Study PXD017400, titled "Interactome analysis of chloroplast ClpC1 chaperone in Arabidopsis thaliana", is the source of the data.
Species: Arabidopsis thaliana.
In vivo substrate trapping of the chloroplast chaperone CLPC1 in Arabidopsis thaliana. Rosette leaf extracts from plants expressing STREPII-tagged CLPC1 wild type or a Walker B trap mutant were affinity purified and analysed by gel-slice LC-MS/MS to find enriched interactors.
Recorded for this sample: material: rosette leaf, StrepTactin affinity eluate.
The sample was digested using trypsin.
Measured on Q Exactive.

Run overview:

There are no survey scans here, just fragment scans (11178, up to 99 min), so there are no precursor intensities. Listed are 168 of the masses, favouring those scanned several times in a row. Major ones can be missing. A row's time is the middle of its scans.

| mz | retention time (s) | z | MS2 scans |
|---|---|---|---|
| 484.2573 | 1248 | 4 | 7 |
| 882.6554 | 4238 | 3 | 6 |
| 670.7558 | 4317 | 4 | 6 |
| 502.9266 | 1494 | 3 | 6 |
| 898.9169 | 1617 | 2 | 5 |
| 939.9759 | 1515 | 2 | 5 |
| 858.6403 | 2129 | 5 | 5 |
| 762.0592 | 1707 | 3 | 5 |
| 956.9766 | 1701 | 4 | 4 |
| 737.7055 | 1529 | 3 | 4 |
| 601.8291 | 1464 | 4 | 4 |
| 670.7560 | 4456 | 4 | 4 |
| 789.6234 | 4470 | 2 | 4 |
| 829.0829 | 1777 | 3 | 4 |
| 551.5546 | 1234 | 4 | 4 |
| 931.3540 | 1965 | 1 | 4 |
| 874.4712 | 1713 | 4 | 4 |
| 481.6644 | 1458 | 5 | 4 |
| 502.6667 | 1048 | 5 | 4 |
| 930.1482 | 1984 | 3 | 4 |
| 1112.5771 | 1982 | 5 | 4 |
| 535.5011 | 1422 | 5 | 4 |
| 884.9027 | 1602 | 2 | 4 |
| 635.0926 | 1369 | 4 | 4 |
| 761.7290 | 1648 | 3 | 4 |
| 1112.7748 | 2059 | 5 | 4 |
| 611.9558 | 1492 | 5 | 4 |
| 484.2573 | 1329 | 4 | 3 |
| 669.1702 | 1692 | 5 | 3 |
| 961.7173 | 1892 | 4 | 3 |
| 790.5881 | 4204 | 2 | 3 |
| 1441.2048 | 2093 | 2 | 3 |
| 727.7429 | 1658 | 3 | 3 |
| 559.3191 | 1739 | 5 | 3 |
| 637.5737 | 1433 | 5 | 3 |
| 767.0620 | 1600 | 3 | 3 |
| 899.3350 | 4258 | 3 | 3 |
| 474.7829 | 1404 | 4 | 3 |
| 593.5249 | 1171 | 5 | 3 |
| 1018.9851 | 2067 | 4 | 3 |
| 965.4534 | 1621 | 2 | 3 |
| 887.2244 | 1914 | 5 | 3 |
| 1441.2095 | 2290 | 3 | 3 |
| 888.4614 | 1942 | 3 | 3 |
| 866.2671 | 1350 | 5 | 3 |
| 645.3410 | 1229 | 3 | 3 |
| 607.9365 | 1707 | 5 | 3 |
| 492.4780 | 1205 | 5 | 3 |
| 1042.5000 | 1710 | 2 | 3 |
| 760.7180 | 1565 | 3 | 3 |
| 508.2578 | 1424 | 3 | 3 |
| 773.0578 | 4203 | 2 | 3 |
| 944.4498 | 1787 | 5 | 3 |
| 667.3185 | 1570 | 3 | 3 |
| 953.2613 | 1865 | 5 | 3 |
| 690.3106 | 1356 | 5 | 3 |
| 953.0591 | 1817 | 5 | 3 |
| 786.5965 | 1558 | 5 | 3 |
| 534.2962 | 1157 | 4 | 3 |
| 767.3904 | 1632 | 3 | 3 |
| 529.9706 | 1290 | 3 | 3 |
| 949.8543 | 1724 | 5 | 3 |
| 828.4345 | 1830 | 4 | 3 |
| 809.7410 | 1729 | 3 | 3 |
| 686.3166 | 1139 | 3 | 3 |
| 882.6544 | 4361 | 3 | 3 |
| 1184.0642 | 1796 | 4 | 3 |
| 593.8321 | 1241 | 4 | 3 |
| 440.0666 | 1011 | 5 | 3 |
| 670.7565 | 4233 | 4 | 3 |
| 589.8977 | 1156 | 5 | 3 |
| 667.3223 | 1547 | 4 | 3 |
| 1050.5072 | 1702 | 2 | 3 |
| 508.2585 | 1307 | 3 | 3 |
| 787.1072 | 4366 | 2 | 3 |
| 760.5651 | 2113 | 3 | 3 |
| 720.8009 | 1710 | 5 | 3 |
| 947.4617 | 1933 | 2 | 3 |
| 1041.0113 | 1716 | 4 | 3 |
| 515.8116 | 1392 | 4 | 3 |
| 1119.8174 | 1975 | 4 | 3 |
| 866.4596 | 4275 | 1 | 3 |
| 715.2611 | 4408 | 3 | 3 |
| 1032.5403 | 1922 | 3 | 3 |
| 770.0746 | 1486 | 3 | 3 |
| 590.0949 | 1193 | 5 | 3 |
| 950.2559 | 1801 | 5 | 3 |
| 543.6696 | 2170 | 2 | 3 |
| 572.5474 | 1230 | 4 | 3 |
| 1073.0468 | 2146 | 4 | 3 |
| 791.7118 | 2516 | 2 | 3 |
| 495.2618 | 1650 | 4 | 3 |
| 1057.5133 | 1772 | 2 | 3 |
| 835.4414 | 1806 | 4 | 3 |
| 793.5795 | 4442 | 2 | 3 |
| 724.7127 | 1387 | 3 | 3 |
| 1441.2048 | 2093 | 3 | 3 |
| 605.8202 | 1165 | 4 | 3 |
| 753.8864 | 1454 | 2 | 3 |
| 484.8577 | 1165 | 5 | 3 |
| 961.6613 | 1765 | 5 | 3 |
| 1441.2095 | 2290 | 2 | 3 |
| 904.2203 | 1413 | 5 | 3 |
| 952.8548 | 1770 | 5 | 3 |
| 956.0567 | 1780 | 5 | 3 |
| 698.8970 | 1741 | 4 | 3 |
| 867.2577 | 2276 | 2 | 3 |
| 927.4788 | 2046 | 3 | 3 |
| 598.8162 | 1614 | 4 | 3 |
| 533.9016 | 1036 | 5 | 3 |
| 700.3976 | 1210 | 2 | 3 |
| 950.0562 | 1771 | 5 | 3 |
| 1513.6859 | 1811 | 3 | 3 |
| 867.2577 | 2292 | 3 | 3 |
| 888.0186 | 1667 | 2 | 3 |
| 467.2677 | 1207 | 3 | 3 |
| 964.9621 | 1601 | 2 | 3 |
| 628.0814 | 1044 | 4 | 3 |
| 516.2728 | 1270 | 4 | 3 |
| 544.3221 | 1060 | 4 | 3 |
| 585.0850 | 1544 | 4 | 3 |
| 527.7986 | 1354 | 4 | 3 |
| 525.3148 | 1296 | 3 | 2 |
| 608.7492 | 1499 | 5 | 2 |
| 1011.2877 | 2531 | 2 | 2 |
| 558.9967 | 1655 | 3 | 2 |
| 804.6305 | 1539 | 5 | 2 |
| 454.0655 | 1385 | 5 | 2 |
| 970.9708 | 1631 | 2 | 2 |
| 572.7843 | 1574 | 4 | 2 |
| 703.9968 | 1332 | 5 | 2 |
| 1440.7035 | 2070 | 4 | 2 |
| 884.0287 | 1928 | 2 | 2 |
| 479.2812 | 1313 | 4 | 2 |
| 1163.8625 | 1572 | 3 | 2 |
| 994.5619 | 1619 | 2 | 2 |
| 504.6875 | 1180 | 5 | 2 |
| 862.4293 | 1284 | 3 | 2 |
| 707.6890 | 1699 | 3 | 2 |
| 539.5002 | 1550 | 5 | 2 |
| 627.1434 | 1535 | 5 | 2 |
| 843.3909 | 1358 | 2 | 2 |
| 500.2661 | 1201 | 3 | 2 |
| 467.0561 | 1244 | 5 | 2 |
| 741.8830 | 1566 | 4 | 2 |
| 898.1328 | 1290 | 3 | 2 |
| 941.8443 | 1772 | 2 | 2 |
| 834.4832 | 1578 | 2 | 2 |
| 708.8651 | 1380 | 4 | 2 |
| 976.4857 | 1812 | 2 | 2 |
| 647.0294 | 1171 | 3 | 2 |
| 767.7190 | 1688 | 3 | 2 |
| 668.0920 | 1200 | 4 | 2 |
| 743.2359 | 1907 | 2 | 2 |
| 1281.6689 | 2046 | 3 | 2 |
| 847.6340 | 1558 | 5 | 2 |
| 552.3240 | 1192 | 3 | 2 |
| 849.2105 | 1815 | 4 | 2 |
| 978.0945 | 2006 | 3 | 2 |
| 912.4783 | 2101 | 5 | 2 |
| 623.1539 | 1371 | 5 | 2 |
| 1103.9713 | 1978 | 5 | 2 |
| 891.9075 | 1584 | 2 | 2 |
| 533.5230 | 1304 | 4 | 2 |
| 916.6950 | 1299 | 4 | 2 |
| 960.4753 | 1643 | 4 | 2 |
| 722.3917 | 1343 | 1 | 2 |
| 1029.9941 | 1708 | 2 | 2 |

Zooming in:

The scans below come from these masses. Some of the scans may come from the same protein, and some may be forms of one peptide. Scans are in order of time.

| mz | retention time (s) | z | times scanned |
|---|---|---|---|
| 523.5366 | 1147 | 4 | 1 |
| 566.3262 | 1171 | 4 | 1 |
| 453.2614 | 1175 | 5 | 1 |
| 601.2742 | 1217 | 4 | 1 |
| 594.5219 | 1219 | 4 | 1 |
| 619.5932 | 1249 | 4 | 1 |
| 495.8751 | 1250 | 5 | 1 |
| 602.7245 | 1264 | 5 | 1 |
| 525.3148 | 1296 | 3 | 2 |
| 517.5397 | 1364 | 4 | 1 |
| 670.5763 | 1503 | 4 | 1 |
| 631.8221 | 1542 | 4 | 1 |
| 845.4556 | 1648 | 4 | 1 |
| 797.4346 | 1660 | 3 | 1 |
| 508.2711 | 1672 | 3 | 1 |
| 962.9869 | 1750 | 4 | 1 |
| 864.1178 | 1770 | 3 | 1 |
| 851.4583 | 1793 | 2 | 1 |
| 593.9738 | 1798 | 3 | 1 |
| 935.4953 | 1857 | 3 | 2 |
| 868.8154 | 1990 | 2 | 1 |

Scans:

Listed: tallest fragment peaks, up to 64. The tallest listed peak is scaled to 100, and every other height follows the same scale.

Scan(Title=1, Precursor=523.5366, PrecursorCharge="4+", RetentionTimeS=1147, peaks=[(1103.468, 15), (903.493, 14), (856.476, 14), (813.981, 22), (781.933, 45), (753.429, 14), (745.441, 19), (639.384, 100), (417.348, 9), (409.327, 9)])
Candidate peptides:
1) VVSGADGPMPQTKEHILLAK | about even
Protein: Elongation factor Tu, chloroplastic (TUFA, P17745), if the peptide is right
Assignments: y11++ (639.38), y14++ (781.93), y17++ (903.49), y13++ (753.43)

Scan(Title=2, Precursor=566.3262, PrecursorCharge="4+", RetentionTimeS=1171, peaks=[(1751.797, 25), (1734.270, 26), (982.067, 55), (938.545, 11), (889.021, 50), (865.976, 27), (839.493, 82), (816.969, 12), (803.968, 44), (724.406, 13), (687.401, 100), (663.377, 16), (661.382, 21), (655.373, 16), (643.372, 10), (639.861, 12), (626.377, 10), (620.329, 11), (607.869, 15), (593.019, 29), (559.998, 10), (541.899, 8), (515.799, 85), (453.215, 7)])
Candidate peptides:
1) TTPSVVAYTKSKDRLVGQIAK | highly likely
Protein: Heat shock 70 kDa protein 7, chloroplastic (HSP70-7, Q9LTX9)
Assignments: y19+++ (687.40), y19++++ (515.80), y15++ (839.49), y18++ (982.07), y16++ (889.02), y14++ (803.97), y16+++ (593.02), y11++ (607.87), y17++ (938.55), y15+++ (560.00)

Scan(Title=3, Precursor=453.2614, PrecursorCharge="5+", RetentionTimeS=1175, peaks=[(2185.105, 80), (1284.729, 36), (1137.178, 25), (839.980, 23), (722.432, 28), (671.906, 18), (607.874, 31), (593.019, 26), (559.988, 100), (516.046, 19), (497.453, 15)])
The same neutral mass as scan 2, at another charge and at about the same time. The peaks in common include that scan's y11++, y15+++ and y16+++.
Candidate peptides:
1) TTPSVVAYTKSKDRLVGQIAK | highly likely
Protein: Heat shock 70 kDa protein 7, chloroplastic (HSP70-7, Q9LTX9)
Assignments: y15+++ (559.99), y11++ (607.87), y13++ (722.43), y16+++ (593.02), y12++ (671.91)

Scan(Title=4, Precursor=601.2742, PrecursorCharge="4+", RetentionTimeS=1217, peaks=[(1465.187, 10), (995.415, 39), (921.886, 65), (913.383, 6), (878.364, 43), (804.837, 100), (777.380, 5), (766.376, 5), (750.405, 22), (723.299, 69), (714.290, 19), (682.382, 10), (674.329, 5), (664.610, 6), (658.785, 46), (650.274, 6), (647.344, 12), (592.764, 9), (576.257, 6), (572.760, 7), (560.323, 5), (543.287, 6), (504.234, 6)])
Candidate peptides:
1) NKGLFSFYEDGHQEC(+57.02)C(+57.02)RVR | highly likely
Protein: 5'-adenylylsulfate reductase 2, chloroplastic (APR2, P92981)
Assignments: y12++ (804.84), y11++ (723.30), y14++ (921.89), y10++ (658.79), y13++ (878.36), y15++ (995.42), y11-H2O++ (714.29), b6+ (647.34), b10-NH3++ (592.76), y8++ (572.76), y10-NH3++ (650.27), y14-NH3++ (913.38), b5-NH3+ (543.29), y7++ (504.23), b7-NH3+ (777.38), b5+ (560.32)

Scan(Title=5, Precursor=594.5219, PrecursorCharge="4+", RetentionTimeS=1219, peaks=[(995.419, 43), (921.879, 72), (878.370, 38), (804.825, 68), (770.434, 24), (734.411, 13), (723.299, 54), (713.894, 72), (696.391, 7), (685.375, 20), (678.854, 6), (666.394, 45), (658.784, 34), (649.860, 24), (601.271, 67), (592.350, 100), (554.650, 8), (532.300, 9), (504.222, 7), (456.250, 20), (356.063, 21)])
Candidate peptides:
1) SKGLFSFYEDGHQEC(+57.02)C(+57.02)RVR | highly likely
Protein: 5'-adenylylsulfate reductase 1, chloroplastic (APR1, P92979)
Assignments: y14++ (921.88), y12++ (804.83), y9++ (601.27), y11++ (723.30), y15++ (995.42), y13++ (878.37), y10++ (658.78), y7++ (504.22)

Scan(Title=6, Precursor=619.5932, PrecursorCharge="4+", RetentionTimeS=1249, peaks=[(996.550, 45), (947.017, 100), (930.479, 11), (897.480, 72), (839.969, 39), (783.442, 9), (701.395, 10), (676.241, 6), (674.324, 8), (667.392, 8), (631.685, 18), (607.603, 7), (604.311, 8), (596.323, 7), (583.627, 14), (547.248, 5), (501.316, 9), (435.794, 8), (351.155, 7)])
Candidate peptides:
1) AVANQVVDNYYRPDLKKAALAR | highly likely
Protein: Large ribosomal subunit protein eL28z (RPL28A, O82204)
Assignments: y16++ (947.02), y15++ (897.48), y17++ (996.55), y14++ (839.97), y16+++ (631.69), y5+ (501.32), y8++ (435.79)

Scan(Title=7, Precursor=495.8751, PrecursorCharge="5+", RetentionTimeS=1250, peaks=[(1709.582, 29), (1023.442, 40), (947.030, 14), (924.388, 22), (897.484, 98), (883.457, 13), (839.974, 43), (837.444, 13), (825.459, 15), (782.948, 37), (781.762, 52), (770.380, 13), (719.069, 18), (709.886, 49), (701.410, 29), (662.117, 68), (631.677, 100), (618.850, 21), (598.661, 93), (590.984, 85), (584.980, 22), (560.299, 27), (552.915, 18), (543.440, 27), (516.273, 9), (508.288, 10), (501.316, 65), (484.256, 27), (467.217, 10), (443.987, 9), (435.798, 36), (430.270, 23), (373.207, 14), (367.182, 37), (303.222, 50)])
Same neutral mass as scan 6, in a different charge state and at about the same time. Shared peaks include scan 6's y5+, y8++, y14++, y15++, y16++ and y16+++.
Candidate peptides:
1) AVANQVVDNYYRPDLKKAALAR | highly likely
Protein: Large ribosomal subunit protein eL28z (RPL28A, O82204)
Assignments: y16+++ (631.68), y15++ (897.48), y15+++ (598.66), y5+ (501.32), y14++ (839.97), y13++ (782.95), y8++ (435.80), y12++ (701.41), b5+ (484.26), y4+ (430.27), y16++ (947.03), b5-NH3+ (467.22)

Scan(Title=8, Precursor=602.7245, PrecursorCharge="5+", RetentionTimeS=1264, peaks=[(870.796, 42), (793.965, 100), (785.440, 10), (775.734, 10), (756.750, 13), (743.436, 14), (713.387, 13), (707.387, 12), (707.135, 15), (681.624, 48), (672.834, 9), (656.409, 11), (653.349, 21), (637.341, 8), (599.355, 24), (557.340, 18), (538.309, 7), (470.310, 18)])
Candidate peptides:
1) NATLTNEKEVDAHPIRAMKFSVSPVVR | about even
2) NATLTNEKEVDAHPLRAMKFSVSPVVR | about even
Mass alone cannot separate the I and L versions.
Protein: Elongation factor 2 (LOS1, Q9ASR1)
Assignments for the first candidate: y14++ (793.97), y23+++ (870.80), y5+ (557.34), y4+ (470.31), y7+ (743.44), y19+++ (713.39), y6+ (656.41), y14-NH3++ (785.44), y17+++ (637.34)

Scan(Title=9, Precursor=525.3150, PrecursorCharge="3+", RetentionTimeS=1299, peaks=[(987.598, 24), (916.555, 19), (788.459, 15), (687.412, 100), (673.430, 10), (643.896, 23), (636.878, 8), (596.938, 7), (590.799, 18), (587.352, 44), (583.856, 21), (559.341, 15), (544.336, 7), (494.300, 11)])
Candidate peptides:
1) SISLSVAKDISKVAR | almost certain
Protein: N-(5'-phosphoribosyl)anthranilate isomerase 1, chloroplastic (PAI1, Q42440) (or a close relative)
Assignments: y13++ (687.41), y11++ (587.35), y9+ (987.60), y12++ (643.90), y8+ (916.56), y7+ (788.46), y9++ (494.30), y6+ (673.43)

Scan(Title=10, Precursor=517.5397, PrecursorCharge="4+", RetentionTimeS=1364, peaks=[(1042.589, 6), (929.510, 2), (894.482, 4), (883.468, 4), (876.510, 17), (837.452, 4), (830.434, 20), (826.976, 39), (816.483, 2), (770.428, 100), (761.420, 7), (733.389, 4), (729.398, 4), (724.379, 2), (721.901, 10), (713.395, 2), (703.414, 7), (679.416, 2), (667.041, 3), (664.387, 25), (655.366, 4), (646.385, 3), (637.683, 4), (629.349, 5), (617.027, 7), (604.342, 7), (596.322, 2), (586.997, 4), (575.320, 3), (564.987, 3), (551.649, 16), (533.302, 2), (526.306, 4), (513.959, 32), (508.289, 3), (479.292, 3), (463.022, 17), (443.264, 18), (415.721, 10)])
Candidate peptides:
1) MSPVLPDNRLQIGKELTR | almost certain
Protein: Cell division protein FtsZ homolog 2-1, chloroplastic (FTSZ2-1, O82533)
Assignments: y13++ (770.43), y14++ (826.98), y13+++ (513.96), y11++ (664.39), y11+++ (443.26), y15++ (876.51), y16++++ (463.02), y14+++ (551.65), y12++ (721.90), y13-H2O++ (761.42), y16+++ (617.03), y6+ (703.41), y5-NH3+ (629.35), y5+ (646.39), y7+ (816.48), y12-NH3++ (713.40)

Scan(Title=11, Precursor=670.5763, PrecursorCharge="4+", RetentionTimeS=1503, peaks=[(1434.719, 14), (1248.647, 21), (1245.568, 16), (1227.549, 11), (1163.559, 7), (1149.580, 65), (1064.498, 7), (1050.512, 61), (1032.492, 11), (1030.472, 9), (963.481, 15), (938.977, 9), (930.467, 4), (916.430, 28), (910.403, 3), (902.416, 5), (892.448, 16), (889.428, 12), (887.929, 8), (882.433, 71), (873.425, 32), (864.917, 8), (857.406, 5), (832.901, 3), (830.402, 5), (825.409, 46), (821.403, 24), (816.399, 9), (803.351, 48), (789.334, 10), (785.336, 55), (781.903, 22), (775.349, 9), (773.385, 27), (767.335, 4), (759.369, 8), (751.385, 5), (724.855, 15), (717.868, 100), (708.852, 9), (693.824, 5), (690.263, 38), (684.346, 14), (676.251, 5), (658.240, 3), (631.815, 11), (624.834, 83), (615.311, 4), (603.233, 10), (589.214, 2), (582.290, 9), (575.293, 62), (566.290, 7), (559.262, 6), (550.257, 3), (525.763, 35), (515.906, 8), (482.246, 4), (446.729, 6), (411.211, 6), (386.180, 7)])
Candidate peptides: no peptide assigned

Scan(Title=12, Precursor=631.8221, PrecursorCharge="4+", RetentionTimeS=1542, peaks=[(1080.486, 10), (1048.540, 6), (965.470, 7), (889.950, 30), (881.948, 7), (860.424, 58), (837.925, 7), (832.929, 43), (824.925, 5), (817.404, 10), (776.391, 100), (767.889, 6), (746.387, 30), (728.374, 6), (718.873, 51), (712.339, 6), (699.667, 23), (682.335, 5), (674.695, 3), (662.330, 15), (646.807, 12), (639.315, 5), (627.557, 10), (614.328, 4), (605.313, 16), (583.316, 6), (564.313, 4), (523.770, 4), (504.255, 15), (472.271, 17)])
Candidate peptides:
1) ARFEELNIDLFRKC(+57.02)MEPVEK | highly likely
Protein: Heat shock 70 kDa protein 3 (HSP70-3, O65719)
Assignments: y12++ (776.39), b7+ (860.42), y11++ (718.87), y13++ (832.93), b6+ (746.39), y14++ (889.95), y4+ (472.27), y10++ (662.33), b4+ (504.26), p-NH3++++ (627.56), b6-H2O+ (728.37), y5-H2O+ (583.32)

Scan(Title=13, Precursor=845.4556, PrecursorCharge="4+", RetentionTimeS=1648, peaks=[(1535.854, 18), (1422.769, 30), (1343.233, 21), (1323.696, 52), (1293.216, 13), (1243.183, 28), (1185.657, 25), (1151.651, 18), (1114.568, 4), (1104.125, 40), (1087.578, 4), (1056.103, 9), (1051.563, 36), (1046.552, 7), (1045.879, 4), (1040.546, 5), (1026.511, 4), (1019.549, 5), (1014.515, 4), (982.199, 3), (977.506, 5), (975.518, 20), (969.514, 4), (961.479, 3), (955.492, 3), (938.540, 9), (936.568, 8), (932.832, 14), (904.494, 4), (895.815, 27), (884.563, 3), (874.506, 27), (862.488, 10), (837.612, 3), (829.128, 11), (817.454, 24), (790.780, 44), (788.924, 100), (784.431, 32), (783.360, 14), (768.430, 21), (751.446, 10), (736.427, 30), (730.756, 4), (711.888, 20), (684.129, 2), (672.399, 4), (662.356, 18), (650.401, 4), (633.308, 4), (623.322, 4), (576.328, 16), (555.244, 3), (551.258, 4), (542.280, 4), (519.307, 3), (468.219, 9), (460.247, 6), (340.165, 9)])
Candidate peptides:
1) (+42.01)-ALPNQQTVDYPSFKLVIVGDGGTGKTTFVKR | almost certain
Protein: hypothetical protein (AT9943_LOCUS19623, A0A7G2FBV7) (or a close relative)
Assignments: y29++++ (788.92), y13+ (1323.70), y22+++ (790.78), y21++ (1104.13), y29+++ (1051.56), y21+++ (736.43), y14+ (1422.77), y23++ (1243.18), y25+++ (895.82), y17++ (874.51), y22++ (1185.66), y25++ (1343.23), y15++ (768.43), y14++ (711.89), y13++ (662.36), y11+ (1151.65), y15+ (1535.85), y11++ (576.33), y23+++ (829.13), y6+ (751.45), int. PNQQ (468.22), y18++ (938.54), y8+ (936.57), b18-H2O++ (1019.55), b20++ (1114.57), y5+ (650.40), y9++ (519.31)

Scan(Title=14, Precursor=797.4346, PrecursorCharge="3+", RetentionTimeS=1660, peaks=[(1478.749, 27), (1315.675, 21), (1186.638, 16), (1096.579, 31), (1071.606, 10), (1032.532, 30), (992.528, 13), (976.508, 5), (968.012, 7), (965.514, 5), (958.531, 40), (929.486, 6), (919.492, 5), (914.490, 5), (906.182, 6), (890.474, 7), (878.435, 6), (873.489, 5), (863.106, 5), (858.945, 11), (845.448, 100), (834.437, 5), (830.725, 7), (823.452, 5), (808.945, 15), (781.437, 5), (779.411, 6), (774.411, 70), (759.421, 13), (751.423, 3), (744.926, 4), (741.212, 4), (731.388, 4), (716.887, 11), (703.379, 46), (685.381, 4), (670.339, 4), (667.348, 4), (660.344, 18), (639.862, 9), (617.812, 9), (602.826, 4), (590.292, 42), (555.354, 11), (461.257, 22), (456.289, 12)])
Candidate peptides:
1) VVKEVTGAKYEDLLAAIEAARSG | almost certain
Protein: Thioredoxin F2, chloroplastic (At5g16400, Q9XFH9)
Assignments: y9+ (845.45), y8+ (774.41), y7+ (703.38), y6+ (590.29), y10+ (958.53), y21++ (1096.58), y20++ (1032.53), y14+ (1478.75), y13+ (1315.68), b12++ (660.34), y12+ (1186.64), b15++ (808.95), b19-NH3++ (992.53), b4+ (456.29), b13++ (716.89), b5+ (555.35), y17-H2O++ (858.95), y11+ (1071.61), y19++ (968.01), b18++ (965.51), b11++ (602.83), y21+++ (731.39)

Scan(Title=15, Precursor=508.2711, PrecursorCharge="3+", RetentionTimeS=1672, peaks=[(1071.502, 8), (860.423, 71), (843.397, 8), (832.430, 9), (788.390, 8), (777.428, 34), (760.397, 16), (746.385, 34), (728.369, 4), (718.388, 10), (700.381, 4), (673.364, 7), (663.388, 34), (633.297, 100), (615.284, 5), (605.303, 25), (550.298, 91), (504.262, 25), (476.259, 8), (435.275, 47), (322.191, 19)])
Relative to scan 12, this peptide measures about 1001.47 Da lighter. The peaks in common include scan 12's b4+, b6+ and b7+.
Candidate peptides:
1) ARFEELNIDLFR | almost certain
Protein: Heat shock 70 kDa protein 3 (HSP70-3, O65719)
Assignments: b5+ (633.30), y4+ (550.30), b7+ (860.42), y3+ (435.28), y6+ (777.43), b6+ (746.39), y5+ (663.39), b4+ (504.26), a5+ (605.30), y2+ (322.19), y6-NH3+ (760.40), a6+ (718.39), a7+ (832.43), a4+ (476.26), b9-NH3+ (1071.50), b7-NH3+ (843.40), b5-H2O+ (615.28), b6-H2O+ (728.37)

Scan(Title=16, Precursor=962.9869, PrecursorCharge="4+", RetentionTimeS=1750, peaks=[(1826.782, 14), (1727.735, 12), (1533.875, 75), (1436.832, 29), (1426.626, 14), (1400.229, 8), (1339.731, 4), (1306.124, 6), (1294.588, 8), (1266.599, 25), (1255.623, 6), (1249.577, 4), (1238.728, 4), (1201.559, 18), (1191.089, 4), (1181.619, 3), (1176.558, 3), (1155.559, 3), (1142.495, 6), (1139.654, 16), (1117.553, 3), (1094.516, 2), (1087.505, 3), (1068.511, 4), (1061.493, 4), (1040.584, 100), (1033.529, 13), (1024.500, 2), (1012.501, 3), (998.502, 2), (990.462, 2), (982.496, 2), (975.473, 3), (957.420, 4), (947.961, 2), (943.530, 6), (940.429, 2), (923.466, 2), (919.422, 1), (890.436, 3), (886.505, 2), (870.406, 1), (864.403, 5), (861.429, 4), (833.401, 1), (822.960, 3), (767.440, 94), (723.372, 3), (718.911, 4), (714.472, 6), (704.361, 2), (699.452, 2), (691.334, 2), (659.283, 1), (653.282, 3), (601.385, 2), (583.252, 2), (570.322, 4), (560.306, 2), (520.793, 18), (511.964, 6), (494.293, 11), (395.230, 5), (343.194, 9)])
Candidate peptides:
1) TIQFVDWC(+57.02)PTGFKC(+57.02)GINYQPPTVVPGGDLAKVQR | highly likely
Protein: Tubulin alpha-2 chain (TUBA2, B9DGT7) (or a close relative)
Assignments: y10+ (1040.58), y15++ (767.44), y15+ (1533.88), y14+ (1436.83), y10++ (520.79), y11+ (1139.65), b3+ (343.19), y26++ (1400.23), y15+++ (511.96), b22++ (1306.12), y9+ (943.53), y6+ (714.47), int. PPTV (395.23), y14++ (718.91), y11++ (570.32), y12+ (1238.73), y16-NH3++ (822.96), b7+ (890.44), y5+ (601.39), b6+ (704.36), b18++ (1094.52), y8+ (886.51)

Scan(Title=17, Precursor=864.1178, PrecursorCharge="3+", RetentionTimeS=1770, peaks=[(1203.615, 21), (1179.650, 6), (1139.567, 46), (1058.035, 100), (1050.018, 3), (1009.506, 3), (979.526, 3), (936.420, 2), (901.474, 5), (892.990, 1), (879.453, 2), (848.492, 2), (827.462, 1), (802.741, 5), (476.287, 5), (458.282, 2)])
Candidate peptides:
1) AIKYPSEHRDVDSLMSFVNLLR | highly likely
Protein: 5'-adenylylsulfate reductase 2, chloroplastic (APR2, P92981)
Assignments: y18++ (1058.04), y19++ (1139.57), y20++ (1203.62), y10+ (1179.65), b4+ (476.29), y15++ (901.47), y20+++ (802.74), y17++ (1009.51), y8+ (979.53), b4-H2O+ (458.28), y7+ (848.49)

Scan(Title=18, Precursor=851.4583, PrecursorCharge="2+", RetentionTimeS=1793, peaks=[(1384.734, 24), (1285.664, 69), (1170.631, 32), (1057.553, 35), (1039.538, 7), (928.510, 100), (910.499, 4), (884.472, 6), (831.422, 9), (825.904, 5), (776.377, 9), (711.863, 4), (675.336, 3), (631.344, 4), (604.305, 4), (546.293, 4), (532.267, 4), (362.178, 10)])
Candidate peptides:
1) AVFVDLEPTVIDEVR | highly likely
Protein: Tubulin alpha-2 chain (TUBA2, B9DGT7) (or a close relative)
Assignments: y8+ (928.51), y11+ (1285.66), y9+ (1057.55), y10+ (1170.63), y12+ (1384.73), y9-H2O+ (1039.54), y8-H2O+ (910.50), y5+ (631.34)

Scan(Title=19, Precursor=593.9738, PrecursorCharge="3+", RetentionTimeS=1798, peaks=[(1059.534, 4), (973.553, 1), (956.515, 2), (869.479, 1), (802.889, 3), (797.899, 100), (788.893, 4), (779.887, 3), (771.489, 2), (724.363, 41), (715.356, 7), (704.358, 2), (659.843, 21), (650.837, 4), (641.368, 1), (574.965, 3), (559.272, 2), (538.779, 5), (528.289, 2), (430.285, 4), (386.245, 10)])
Candidate peptides:
1) GKFEELCSDLLDRVR | almost certain
Protein: Heat shock 70 kDa protein 7, chloroplastic (HSP70-7, Q9LTX9)
Assignments: y13++ (797.90), y12++ (724.36), y11++ (659.84), y6++ (386.25), y12-H2O++ (715.36), y9++ (538.78), y9-NH3+ (1059.53), y13-H2O++ (788.89), y3+ (430.29), y11-H2O++ (650.84), y14+++ (574.97), y4-NH3+ (528.29), y8-NH3+ (956.52), y6+ (771.49), b6+ (704.36), y5-NH3+ (641.37), y7-NH3+ (869.48)

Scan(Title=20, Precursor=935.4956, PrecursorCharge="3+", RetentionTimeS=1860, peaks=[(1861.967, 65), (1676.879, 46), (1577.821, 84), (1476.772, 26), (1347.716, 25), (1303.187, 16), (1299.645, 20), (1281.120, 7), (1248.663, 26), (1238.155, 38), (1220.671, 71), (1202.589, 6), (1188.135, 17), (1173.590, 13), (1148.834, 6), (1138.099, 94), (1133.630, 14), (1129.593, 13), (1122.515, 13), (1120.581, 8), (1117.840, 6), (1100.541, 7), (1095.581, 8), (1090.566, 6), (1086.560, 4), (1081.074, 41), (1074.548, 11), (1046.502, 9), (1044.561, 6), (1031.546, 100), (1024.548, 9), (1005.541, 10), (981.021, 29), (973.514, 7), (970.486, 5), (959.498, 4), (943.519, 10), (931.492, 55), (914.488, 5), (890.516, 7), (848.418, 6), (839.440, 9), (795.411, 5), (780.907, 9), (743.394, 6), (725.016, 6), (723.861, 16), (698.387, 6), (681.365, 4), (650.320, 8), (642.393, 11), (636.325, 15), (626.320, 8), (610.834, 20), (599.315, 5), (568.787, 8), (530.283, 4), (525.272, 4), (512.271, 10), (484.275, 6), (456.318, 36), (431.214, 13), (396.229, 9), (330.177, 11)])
Candidate peptides:
1) SLETVNVTVGQVTEVDKDTFWPIVK | almost certain
Protein: Thioredoxin F2, chloroplastic (At5g16400, Q9XFH9)
Assignments: y18++ (1031.55), y20++ (1138.10), y13+ (1577.82), y16+ (1861.97), y16++ (931.49), y14+ (1676.88), y19++ (1081.07), y22++ (1238.16), y4+ (456.32), y17++ (981.02), y12+ (1476.77), y10+ (1248.66), y11+ (1347.72), y9+ (1133.63), y20-NH3++ (1129.59), b4+ (431.21), y5+ (642.39), y8+ (1005.54), b5-H2O+ (512.27), b9+ (943.52), y13-NH3++ (780.91), b6-H2O+ (626.32), y7+ (890.52), b7+ (743.39), b5+ (530.28)

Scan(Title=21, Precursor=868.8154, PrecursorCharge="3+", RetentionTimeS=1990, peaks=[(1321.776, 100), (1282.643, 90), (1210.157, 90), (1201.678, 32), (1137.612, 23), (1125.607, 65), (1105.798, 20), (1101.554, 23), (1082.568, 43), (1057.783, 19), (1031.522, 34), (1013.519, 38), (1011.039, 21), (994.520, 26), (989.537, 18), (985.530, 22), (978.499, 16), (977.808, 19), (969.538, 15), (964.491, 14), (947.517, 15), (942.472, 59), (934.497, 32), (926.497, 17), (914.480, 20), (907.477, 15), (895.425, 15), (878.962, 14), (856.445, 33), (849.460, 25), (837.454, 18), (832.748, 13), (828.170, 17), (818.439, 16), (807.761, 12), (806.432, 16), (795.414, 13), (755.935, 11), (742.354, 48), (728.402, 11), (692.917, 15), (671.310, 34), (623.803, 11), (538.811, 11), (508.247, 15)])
Candidate peptides:
1) IAGLEVLRIINEPTAASLAYGFER with an M+1 precursor | highly likely
Protein: Heat shock 70 kDa protein 7, chloroplastic (HSP70-7, Q9LTX9)
Assignments: b12+ (1321.78), y12+ (1282.64), y22++ (1210.16), y8+ (942.47), y6+ (742.35), y9+ (1013.52), y5+ (671.31), y18++ (1011.04), y4+ (508.25)

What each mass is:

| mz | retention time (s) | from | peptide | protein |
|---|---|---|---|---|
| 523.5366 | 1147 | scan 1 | VVSGADGPMPQTKEHILLAK (uncertain) | TUFA, if the peptide is right |
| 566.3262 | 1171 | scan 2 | TTPSVVAYTKSKDRLVGQIAK | HSP70-7 |
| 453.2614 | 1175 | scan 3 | TTPSVVAYTKSKDRLVGQIAK | HSP70-7 |
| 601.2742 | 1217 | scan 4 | NKGLFSFYEDGHQEC(+57.02)C(+57.02)RVR | APR2 |
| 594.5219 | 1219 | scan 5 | SKGLFSFYEDGHQEC(+57.02)C(+57.02)RVR | APR1 |
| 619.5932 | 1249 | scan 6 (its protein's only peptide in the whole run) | AVANQVVDNYYRPDLKKAALAR | RPL28A (rests on one peptide) |
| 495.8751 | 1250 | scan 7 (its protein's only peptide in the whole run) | AVANQVVDNYYRPDLKKAALAR | RPL28A (rests on one peptide) |
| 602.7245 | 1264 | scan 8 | NATLTNEKEVDAHPIRAMKFSVSPVVR (I or L uncertain) | LOS1 |
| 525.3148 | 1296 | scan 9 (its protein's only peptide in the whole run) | SISLSVAKDISKVAR | PAI1 (or a close relative) (rests on one peptide) |
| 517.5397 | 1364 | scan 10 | MSPVLPDNRLQIGKELTR | FTSZ2-1 |
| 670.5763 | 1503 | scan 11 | no label | - |
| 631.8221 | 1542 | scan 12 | ARFEELNIDLFRKC(+57.02)MEPVEK | HSP70-3 |
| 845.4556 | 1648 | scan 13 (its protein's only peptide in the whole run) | (+42.01)-ALPNQQTVDYPSFKLVIVGDGGTGKTTFVKR | hypothetical protein (A0A7G2FBV7) (or a close relative) (rests on one peptide) |
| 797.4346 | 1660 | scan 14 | VVKEVTGAKYEDLLAAIEAARSG | At5g16400 |
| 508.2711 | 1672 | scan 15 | ARFEELNIDLFR | HSP70-3 |
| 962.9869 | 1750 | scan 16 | TIQFVDWC(+57.02)PTGFKC(+57.02)GINYQPPTVVPGGDLAKVQR | TUBA2 (or a close relative) |
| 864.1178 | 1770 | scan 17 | AIKYPSEHRDVDSLMSFVNLLR | APR2 |
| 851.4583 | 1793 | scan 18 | AVFVDLEPTVIDEVR | TUBA2 (or a close relative) |
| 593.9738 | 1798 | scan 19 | GKFEELCSDLLDRVR | HSP70-7 |
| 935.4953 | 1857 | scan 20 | SLETVNVTVGQVTEVDKDTFWPIVK | At5g16400 |
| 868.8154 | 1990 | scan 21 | IAGLEVLRIINEPTAASLAYGFER with an M+1 precursor | HSP70-7 |

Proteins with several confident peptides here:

- Scans 2, 3, 19 and 21: 3 peptides of Heat shock 70 kDa protein 7, chloroplastic (HSP70-7, Q9LTX9). These scans cover residues 111-131, 236-259 and 374-388 of its 718 residues.
- Scans 4 and 17: 2 peptides of 5'-adenylylsulfate reductase 2, chloroplastic (APR2, P92981). These scans cover residues 180-198 and 433-454 of its 454 residues.
- Scans 12 and 15: 2 peptides of Heat shock 70 kDa protein 3 (HSP70-3, O65719). These scans cover residues 306-325 of its 649 residues.
- Scans 14 and 20: 2 peptides of Thioredoxin F2, chloroplastic (At5g16400, Q9XFH9). These scans cover residues 69-93 and 163-185 of its 185 residues.
- Scans 16 and 18: 2 peptides of Tubulin alpha-2 chain (TUBA2, B9DGT7). These scans cover residues 65-79 and 340-373 of its 450 residues. Each could also come from a close relative.